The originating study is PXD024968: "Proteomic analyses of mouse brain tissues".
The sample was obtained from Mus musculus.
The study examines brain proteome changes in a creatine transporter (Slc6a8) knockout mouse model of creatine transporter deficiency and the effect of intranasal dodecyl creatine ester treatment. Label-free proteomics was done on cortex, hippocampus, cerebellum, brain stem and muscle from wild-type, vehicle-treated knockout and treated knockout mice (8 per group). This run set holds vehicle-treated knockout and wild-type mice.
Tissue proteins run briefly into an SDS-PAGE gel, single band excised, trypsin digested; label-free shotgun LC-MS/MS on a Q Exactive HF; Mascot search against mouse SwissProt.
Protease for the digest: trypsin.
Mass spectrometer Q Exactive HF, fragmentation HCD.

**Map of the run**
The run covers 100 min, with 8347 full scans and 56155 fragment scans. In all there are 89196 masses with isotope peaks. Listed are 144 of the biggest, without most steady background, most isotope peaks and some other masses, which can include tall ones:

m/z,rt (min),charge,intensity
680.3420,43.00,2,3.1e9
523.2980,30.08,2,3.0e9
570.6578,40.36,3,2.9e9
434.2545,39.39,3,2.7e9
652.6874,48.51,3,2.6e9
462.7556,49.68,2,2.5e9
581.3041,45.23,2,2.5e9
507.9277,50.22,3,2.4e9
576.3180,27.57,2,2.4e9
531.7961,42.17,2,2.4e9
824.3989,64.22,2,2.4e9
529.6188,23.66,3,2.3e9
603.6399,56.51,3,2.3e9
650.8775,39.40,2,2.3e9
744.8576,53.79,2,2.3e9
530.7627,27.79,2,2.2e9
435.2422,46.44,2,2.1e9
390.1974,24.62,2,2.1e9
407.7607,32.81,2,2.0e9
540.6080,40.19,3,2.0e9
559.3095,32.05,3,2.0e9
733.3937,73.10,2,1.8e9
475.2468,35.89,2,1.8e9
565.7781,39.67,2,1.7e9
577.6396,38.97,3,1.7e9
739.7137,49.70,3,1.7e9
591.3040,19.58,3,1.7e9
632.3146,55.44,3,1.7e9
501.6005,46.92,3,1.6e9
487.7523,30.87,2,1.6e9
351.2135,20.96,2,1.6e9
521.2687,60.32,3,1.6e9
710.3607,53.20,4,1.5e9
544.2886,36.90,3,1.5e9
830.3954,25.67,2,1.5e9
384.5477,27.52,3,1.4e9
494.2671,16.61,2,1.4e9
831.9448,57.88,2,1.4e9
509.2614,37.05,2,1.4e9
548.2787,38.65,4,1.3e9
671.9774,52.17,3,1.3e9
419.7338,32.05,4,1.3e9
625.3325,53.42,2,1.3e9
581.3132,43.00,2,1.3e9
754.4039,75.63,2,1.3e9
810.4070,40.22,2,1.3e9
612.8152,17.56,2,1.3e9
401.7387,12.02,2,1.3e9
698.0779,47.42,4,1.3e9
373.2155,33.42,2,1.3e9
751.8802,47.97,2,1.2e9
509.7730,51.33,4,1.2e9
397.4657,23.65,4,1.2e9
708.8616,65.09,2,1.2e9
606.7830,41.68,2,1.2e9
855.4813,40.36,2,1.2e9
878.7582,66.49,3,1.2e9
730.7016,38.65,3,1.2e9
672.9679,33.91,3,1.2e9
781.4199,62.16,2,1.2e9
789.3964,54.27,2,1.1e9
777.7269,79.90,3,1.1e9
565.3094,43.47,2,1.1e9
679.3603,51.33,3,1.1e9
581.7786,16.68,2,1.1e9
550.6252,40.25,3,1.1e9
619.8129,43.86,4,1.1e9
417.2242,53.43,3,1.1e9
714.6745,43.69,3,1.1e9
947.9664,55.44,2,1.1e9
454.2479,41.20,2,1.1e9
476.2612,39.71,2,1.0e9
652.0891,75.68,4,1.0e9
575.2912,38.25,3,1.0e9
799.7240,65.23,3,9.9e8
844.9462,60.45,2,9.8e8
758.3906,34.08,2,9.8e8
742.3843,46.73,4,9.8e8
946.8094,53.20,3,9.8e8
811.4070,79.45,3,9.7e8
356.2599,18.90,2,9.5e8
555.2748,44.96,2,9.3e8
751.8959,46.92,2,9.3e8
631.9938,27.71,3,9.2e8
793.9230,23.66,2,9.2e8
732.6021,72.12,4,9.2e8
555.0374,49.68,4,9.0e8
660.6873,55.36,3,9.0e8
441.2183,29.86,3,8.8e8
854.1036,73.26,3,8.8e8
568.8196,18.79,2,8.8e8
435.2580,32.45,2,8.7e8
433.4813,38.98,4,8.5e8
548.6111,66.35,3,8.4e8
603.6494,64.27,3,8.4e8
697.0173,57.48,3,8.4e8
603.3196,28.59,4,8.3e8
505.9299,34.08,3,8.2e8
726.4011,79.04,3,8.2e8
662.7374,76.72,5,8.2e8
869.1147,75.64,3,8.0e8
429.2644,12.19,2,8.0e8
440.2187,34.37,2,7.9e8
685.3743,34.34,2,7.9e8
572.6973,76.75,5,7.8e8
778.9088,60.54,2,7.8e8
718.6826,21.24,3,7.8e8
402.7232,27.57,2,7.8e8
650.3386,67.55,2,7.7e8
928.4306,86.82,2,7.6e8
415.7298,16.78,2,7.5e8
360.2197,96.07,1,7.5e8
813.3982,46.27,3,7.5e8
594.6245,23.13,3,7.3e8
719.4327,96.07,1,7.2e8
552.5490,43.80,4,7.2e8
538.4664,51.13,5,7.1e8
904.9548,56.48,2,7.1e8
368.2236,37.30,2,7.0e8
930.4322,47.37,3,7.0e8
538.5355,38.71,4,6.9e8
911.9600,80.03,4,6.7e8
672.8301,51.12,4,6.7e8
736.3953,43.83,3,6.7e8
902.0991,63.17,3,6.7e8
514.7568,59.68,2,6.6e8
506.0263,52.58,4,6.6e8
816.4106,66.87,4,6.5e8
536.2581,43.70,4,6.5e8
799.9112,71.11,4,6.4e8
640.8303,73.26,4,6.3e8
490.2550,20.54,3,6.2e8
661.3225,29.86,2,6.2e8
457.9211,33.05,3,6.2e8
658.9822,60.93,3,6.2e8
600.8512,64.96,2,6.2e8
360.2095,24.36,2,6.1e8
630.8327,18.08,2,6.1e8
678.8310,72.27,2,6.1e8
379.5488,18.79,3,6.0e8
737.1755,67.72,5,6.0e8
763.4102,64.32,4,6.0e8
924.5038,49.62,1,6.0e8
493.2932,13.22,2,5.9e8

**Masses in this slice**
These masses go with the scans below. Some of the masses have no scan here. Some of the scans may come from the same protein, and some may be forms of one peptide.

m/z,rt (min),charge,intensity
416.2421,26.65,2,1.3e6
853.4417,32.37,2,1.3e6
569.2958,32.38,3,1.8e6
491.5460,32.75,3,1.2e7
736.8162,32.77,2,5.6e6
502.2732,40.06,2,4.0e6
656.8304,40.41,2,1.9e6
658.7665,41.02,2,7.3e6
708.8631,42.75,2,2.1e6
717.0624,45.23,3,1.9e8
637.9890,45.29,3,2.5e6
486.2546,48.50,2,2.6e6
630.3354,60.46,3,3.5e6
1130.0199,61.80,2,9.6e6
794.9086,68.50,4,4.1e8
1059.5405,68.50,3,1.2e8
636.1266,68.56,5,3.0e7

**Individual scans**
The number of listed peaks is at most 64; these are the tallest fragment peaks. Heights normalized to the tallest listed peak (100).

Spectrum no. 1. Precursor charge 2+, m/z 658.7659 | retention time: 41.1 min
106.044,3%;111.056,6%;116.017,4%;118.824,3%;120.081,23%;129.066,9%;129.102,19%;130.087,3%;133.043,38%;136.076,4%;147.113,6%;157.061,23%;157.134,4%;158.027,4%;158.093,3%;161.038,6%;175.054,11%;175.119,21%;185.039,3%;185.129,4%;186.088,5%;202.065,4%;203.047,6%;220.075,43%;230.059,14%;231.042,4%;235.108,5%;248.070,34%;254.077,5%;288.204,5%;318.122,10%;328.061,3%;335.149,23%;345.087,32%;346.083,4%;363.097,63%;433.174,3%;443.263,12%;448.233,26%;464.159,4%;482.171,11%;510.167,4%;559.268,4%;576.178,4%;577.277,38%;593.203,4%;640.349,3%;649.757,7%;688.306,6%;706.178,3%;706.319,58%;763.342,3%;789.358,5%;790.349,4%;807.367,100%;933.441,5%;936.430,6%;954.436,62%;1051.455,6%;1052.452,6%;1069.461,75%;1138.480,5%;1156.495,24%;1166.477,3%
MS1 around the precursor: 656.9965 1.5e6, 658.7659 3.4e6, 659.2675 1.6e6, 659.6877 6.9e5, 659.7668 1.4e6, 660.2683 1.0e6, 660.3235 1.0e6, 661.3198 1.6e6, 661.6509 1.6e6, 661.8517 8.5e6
Suggested sequence: C(cam)SDFTEEIC(cam)R
Assignment confidence: 99%
Marked peaks: 120.081 imm(F), 133.043 a1, 158.093 y1-NH3, 175.119 y1, 220.075 a2, 230.059 b2-H2O, 248.070 b2, 318.122 y2-NH3, 335.149 y2, 345.087 b3-H2O, 363.097 b3, 448.233 y3, 482.171 a4, 510.167 b4, 559.268 y4-H2O, 577.277 y4, 593.203 b5-H2O, 649.757 precursor-H2O^2, 688.306 y5-H2O, 706.319 y5, 789.358 y6-H2O, 807.367 y6, 936.430 y7-H2O, 954.436 y7, 1051.455 y8-H2O, 1052.452 y8-H2O isotope, 1069.461 y8, 1138.480 y9-H2O, 1156.495 y9

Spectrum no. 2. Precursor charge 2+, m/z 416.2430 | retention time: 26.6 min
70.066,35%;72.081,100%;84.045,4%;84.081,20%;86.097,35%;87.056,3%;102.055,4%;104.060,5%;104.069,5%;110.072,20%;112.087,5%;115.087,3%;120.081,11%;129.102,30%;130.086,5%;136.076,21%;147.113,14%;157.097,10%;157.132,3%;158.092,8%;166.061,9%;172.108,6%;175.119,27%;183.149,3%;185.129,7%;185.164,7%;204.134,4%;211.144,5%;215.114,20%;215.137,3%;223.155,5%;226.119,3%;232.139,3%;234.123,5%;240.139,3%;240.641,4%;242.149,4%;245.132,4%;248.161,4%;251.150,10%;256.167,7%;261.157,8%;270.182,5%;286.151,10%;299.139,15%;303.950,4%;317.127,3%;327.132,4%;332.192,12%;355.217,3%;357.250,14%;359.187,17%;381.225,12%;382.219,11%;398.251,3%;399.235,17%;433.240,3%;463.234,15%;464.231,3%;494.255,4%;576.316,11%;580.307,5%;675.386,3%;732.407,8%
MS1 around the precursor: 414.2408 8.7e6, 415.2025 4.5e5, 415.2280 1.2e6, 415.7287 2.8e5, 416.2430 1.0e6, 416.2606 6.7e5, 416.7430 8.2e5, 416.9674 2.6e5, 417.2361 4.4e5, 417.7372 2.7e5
Suggested sequence: VGVIMANK
Assignment confidence: 99%
Marked peaks: 72.081 imm(V), 84.081 imm(K-NH3), 86.097 imm(L/I), 87.056 imm(N), 129.102 a2, 130.086 y1-NH3, 147.113 y1, 157.097 b2, 256.167 b3, 261.157 y2, 270.182 internal GVI, 317.127 internal MAN, 332.192 y3, 463.234 y4, 576.316 y5, 675.386 y6, 732.407 y7

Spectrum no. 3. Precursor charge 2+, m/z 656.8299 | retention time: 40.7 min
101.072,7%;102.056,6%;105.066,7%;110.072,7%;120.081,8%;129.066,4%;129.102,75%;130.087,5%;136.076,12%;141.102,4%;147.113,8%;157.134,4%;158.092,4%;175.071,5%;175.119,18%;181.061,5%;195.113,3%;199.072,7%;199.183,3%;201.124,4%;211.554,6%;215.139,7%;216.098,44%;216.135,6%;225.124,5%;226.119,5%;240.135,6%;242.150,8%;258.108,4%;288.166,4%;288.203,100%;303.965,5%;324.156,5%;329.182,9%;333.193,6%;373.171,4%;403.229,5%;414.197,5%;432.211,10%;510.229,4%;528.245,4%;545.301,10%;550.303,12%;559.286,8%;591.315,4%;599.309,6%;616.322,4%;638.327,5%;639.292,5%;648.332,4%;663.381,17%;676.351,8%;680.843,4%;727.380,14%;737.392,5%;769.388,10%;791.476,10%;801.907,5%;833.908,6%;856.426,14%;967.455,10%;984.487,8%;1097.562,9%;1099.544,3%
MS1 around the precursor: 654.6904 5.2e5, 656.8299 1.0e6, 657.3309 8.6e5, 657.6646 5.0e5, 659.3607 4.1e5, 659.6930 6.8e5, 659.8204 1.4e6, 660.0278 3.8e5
Suggested sequence: SQLQEAPPEWK
Assignment confidence: 99%
Marked peaks: 101.072 imm(Q), 102.056 imm(E), 129.102 y1-H2O, 130.087 y1-NH3, 147.113 y1, 199.072 b2-NH3, 216.098 b2, 324.156 internal PPE, 329.182 b3, 333.193 y2, 559.286 y4, 638.327 y5-H2O, 727.380 y6, 856.426 y7, 967.455 y8-NH3, 984.487 y8, 1097.562 y9

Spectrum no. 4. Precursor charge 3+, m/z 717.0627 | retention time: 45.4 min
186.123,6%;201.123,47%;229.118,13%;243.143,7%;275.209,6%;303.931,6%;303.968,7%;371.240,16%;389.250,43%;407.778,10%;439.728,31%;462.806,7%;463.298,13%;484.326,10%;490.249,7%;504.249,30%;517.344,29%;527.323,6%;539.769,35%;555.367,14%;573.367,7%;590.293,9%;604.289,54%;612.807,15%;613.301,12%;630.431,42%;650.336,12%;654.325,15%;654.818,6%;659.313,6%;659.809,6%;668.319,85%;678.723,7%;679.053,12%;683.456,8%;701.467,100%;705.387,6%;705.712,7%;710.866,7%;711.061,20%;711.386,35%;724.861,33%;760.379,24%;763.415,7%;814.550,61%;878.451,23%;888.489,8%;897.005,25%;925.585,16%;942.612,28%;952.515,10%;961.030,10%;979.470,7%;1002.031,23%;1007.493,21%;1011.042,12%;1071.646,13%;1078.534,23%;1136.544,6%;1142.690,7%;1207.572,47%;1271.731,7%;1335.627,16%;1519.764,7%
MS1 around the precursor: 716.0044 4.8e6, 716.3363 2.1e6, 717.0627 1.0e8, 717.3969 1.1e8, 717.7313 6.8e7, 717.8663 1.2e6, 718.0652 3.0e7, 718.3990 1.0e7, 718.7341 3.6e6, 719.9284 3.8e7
Suggested sequence: unassigned

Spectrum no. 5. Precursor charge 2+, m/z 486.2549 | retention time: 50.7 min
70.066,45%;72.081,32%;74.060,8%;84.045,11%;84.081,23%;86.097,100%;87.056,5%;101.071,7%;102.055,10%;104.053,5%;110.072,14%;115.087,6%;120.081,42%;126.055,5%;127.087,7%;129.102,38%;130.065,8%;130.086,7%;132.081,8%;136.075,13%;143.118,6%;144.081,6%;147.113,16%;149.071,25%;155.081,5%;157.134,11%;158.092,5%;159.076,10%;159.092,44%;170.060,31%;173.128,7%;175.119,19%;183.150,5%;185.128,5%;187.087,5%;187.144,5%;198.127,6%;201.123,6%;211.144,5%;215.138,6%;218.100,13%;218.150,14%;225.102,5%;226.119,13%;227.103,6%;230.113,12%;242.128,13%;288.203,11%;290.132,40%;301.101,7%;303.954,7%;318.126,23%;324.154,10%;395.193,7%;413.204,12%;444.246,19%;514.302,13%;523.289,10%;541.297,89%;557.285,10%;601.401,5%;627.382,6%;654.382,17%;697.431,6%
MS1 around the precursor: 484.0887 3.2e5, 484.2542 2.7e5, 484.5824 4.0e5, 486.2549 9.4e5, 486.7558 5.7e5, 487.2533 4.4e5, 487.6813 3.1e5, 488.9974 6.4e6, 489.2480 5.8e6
Suggested sequence: WMIPPEAK
Assignment confidence: 99%
Marked peaks: 70.066 imm(P), 84.045 imm(E-H2O), 84.081 imm(K-NH3), 86.097 imm(L/I), 102.055 imm(E), 104.053 imm(M), 129.102 y1-H2O, 130.086 y1-NH3, 147.113 y1, 159.092 imm(W), 183.150 internal IP-CO, 201.123 y2-NH3, 211.144 internal IP, 218.150 y2, 227.103 internal PE, 290.132 a2, 318.126 b2, 324.154 internal PPE, 395.193 internal PPEA, 413.204 b3-H2O, 444.246 y4, 523.289 y5-H2O, 541.297 y5, 654.382 y6

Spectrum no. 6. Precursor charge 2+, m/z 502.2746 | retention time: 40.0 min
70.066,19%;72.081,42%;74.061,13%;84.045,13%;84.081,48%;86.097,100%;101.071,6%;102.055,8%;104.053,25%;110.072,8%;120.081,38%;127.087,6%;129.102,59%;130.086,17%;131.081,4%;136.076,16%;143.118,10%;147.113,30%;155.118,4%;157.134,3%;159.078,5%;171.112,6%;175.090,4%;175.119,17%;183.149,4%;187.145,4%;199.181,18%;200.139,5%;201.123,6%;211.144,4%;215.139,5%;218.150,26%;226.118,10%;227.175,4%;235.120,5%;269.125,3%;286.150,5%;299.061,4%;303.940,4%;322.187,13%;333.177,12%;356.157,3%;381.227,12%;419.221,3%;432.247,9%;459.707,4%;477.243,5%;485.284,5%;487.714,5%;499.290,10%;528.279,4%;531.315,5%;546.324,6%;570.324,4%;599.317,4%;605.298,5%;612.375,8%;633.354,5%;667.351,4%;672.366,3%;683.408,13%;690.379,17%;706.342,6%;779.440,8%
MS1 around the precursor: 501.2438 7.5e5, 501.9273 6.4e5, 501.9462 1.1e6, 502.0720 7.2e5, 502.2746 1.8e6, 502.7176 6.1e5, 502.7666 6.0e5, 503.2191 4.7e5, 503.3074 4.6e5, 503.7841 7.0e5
Suggested sequence: LEAGSTQVAK
Assignment confidence: 99%
Marked peaks: 72.081 imm(V), 74.061 imm(T), 84.045 imm(E-H2O), 84.081 imm(K-NH3), 86.097 imm(L/I), 101.071 imm(Q), 102.055 imm(E), 129.102 y1-H2O, 130.086 y1-NH3, 147.113 y1, 200.139 y2-H2O, 201.123 y2-NH3, 215.139 a2, 218.150 y2, 546.324 y5, 633.354 y6, 672.366 y7-H2O, 690.379 y7

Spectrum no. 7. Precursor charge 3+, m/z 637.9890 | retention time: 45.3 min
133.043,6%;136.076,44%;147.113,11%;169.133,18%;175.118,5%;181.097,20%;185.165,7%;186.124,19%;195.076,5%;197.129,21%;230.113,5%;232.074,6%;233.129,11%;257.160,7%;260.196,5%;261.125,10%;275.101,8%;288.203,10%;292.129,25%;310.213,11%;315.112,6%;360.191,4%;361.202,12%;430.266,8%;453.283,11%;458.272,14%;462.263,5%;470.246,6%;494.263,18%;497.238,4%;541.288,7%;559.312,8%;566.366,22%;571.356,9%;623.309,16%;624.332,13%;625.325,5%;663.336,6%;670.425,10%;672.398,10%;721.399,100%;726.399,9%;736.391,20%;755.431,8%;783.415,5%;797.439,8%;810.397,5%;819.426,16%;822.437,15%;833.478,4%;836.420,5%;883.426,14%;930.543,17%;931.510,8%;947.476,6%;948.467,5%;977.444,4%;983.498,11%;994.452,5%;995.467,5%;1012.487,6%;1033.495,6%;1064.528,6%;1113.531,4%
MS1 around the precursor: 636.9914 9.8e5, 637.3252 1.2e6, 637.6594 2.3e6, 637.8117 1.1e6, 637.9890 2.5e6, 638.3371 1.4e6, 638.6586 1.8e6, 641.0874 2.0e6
Suggested sequence: no reliable match

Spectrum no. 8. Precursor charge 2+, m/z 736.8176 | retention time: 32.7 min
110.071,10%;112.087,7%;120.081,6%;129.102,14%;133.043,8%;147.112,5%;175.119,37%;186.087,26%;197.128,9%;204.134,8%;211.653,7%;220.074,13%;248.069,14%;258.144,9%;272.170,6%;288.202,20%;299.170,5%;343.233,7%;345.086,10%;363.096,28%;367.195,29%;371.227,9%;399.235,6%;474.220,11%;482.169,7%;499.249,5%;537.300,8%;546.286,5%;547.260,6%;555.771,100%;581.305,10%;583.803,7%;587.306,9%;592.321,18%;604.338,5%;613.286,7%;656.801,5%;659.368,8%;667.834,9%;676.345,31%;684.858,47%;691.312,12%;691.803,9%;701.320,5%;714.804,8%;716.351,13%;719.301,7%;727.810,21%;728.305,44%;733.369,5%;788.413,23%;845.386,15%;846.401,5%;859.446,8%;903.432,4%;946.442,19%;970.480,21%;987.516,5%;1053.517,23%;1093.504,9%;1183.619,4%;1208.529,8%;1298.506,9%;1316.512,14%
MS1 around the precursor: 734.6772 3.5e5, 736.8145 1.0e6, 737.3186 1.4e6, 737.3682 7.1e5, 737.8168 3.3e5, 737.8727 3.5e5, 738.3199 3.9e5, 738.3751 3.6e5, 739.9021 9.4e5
Against scan 1, this peptide measures about 156.10 Da heavier. Recurring here: scan 1's b2, b3 and y1. Shifted by that mass: that scan's y3 to 604.338 (y4 here), y4 to 733.369 (y5 here).
Suggested sequence: C(cam)SDFTEEIC(cam)RR
Assignment confidence: 99%
Marked peaks: 112.087 imm(R-NH3), 120.081 imm(F), 133.043 a1, 175.119 y1, 220.074 a2, 248.069 b2, 345.086 b3-H2O, 363.096 b3, 367.195 y5^2, 474.220 y3-NH3, 547.260 y8-NH3^2, 555.771 y8^2, 587.306 y4-NH3, 604.338 y4, 613.286 y9^2, 656.801 y10^2, 716.351 y5-NH3, 727.810 precursor-H2O^2, 728.305 precursor-NH3^2, 733.369 y5, 845.386 y6-NH3, 946.442 y7-NH3, 1093.504 y8-NH3, 1208.529 y9-NH3, 1298.506 b10

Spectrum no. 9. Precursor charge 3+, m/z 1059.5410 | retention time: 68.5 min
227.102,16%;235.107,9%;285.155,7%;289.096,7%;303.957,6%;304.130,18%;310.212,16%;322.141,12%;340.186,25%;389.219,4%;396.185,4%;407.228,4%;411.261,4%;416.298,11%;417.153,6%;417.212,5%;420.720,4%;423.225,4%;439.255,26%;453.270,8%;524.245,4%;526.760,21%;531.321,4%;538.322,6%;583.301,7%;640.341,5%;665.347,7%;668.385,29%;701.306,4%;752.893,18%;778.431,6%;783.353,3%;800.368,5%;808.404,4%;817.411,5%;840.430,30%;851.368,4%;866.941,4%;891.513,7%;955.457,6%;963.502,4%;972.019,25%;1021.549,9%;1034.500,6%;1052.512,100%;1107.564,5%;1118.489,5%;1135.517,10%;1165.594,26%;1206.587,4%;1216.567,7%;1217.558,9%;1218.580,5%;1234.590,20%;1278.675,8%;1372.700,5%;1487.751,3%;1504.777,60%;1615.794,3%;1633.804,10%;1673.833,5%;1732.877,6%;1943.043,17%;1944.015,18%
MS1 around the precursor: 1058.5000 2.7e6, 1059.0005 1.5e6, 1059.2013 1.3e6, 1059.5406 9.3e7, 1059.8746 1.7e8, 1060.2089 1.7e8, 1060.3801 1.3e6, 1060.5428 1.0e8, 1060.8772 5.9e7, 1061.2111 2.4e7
Suggested sequence: YASIC(cam)QQNGIVPIVEPEILPDGDHDLKR
Assignment confidence: 99%
Marked peaks: 227.102 internal EP, 235.107 b2, 285.155 internal NGI, 289.096 internal C(cam)Q, 304.130 b3-H2O, 310.212 internal IVP, 322.141 b3, 340.186 internal PEI, 416.298 y3, 417.153 internal C(cam)QQ, 417.212 b4-H2O, 420.720 y7^2, 439.255 internal PIVE, 453.270 internal PEIL, 526.760 y9^2, 531.321 y4, 583.301 y10^2, 665.347 internal PIVEPE, 668.385 y5, 752.893 y13^2, 808.404 y14-H2O^2, 817.411 y14^2, 840.430 y7, 851.368 b7, 866.941 y15^2, 955.457 y8, 963.502 y17-NH3^2, 972.019 y17^2, 1021.549 y18^2, 1034.500 y9-H2O, 1052.512 y9, 1118.489 b10-NH3, 1135.517 b10, 1165.594 y10, 1206.587 a11, 1216.567 b11-H2O, 1217.558 b11-NH3, 1234.590 b11, 1278.675 y11, 1487.751 y13-NH3, 1504.777 y13, 1615.794 y14-H2O, 1633.804 y14, 1732.877 y15, 1943.043 y17

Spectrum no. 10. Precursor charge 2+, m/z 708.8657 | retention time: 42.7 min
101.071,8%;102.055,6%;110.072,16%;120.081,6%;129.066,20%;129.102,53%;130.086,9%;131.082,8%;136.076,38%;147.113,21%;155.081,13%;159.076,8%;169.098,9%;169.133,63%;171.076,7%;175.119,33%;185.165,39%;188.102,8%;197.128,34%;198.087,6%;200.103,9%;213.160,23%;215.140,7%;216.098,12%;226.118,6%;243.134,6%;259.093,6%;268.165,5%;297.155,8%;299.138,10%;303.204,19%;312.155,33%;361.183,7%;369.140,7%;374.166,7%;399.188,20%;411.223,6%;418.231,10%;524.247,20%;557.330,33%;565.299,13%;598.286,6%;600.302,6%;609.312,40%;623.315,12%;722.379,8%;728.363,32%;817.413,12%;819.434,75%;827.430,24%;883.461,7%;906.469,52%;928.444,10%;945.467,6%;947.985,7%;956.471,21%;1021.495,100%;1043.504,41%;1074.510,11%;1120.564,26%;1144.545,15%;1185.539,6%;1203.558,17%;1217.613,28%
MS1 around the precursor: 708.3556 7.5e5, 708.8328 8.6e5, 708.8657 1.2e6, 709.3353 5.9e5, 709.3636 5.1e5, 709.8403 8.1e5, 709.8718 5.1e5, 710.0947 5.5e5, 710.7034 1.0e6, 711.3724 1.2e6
Suggested sequence: GAAPVDSPVVYADR
Assignment confidence: 90%
Marked peaks: 101.071 a2, 129.066 b2, 136.076 imm(Y), 169.098 internal AP, 169.133 internal PV-CO, 175.119 y1, 197.128 internal PV, 200.103 b3, 268.165 internal APV, 297.155 b4, 312.155 internal PVD, 361.183 y3, 399.188 internal PVDS, 524.247 y4, 598.286 b7, 600.302 y11-H2O^2, 609.312 y11^2, 623.315 y5, 722.379 y6, 819.434 y7, 906.469 y8, 1021.495 y9, 1120.564 y10, 1217.613 y11
Probable co-eluting peptide: ASNTSEVYFDGVK (2+), giving 147.113 y1, 159.076 b2, 303.204 y3, 374.166 b4, 418.231 y4, 565.299 y5, 728.363 y6, 827.430 y7, 956.471 y8, 1043.504 y9, 1144.545 y10

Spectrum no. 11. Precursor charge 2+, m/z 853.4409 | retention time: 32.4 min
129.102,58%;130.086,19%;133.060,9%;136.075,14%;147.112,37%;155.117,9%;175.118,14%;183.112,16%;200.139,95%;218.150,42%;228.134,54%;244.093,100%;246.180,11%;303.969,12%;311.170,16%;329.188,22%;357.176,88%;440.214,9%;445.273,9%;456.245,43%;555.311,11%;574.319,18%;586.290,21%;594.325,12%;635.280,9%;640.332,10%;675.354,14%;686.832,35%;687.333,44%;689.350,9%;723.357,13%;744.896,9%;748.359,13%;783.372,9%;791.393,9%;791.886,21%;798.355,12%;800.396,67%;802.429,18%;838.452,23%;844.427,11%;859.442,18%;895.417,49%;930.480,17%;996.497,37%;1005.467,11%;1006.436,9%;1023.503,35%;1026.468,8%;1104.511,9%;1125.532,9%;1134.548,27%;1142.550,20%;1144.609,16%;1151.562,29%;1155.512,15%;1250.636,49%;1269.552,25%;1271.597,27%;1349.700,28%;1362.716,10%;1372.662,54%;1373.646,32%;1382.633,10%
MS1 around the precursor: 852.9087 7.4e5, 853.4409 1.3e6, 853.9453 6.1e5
Suggested sequence: DQIVVQKGDEAGGYVK
Assignment confidence: 99%
Marked peaks: 129.102 y1-H2O, 130.086 y1-NH3, 136.075 imm(Y), 147.112 y1, 244.093 b2, 246.180 y2, 357.176 b3, 456.245 b4, 555.311 b5, 594.325 y6, 675.354 y13^2, 723.357 y7, 844.427 precursor-H2O^2, 895.417 y9, 1023.503 y10, 1134.548 y11-NH3, 1151.562 y11, 1250.636 y12, 1349.700 y13

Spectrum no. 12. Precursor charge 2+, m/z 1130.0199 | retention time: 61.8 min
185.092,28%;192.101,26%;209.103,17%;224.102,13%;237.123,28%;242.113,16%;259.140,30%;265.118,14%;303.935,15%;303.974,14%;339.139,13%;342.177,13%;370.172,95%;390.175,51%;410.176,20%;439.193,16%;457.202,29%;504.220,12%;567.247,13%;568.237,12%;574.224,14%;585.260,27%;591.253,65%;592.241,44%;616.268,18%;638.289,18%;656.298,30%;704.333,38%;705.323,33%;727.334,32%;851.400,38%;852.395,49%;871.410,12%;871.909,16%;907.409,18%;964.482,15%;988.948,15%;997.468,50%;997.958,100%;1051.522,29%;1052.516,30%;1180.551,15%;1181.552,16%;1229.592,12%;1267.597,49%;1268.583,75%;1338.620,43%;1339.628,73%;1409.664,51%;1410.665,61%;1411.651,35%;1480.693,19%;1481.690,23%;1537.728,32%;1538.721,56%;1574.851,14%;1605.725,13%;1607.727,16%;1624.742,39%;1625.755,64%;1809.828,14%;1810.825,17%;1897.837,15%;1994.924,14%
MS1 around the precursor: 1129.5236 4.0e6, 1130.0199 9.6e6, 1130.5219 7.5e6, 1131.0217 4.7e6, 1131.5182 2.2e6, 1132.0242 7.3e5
Suggested sequence: YTPSGQSGAAASESLFISNHAY via the M+1 peak
Assignment confidence: 90%
Marked peaks: 224.102 internal PSG-H2O, 237.123 a2, 242.113 internal PSG, 265.118 b2, 339.139 internal SNH, 370.172 internal PSGQ, 390.175 y3, 410.176 internal SNHA, 457.202 internal PSGQS, 504.220 y4, 574.224 y5-NH3, 591.253 y5, 616.268 b6-H2O, 704.333 y6, 851.400 y7, 964.482 y8, 988.948 y20-NH3^2, 997.468 y20^2, 1051.522 y9, 1180.551 y10, 1181.552 y10 isotope, 1267.597 y11, 1338.620 y12, 1339.628 y12 isotope, 1409.664 y13, 1410.665 y13 isotope, 1480.693 y14, 1481.690 y14 isotope, 1537.728 y15, 1538.721 y15 isotope, 1607.727 y16-NH3, 1624.742 y16, 1625.755 y16 isotope, 1809.828 y18, 1810.825 y18 isotope

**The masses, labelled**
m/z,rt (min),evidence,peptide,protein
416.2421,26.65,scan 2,VGVIMANK,Stac3
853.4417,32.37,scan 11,DQIVVQKGDEAGGYVK,Stac3
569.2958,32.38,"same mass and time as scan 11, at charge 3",DQIVVQKGDEAGGYVK,Stac3
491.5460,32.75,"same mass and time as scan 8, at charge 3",C(cam)SDFTEEIC(cam)RR,Idh3a
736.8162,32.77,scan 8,C(cam)SDFTEEIC(cam)RR,Idh3a
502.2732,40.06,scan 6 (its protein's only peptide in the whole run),LEAGSTQVAK,Stox1 (rests on one peptide)
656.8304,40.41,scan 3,SQLQEAPPEWK,Fga
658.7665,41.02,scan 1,C(cam)SDFTEEIC(cam)R,Idh3a
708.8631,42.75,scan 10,GAAPVDSPVVYADR,Lmcd1
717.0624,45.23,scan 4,not assigned,-
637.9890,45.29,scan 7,not assigned,-
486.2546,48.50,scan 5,WMIPPEAK,Idh3a
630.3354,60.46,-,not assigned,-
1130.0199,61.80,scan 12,YTPSGQSGAAASESLFISNHAY via the M+1 peak,Aldoa
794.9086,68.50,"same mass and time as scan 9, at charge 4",YASIC(cam)QQNGIVPIVEPEILPDGDHDLKR,Aldoa (or a close relative)
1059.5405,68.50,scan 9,YASIC(cam)QQNGIVPIVEPEILPDGDHDLKR,Aldoa (or a close relative)
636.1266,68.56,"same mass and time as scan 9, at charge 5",YASIC(cam)QQNGIVPIVEPEILPDGDHDLKR,Aldoa (or a close relative)

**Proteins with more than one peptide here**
- Scans 1, 5 and 8: 3 peptides of Isocitrate dehydrogenase [NAD] subunit alpha, mitochondrial (Idh3a, Q9D6R2). These scans cover residues 78-85 and 351-361 of its 366 residues.
- Scans 2 and 11: 2 peptides of SH3 and cysteine-rich domain-containing protein 3 (Stac3, Q8BZ71). These scans cover residues 178-185 and 327-342 of its 360 residues.
- Scans 9 and 12: 2 peptides of Fructose-bisphosphate aldolase A (Aldoa, P05064). These scans cover residues 174-201 and 343-364 of its 364 residues. 1 of the peptides could also come from a close relative.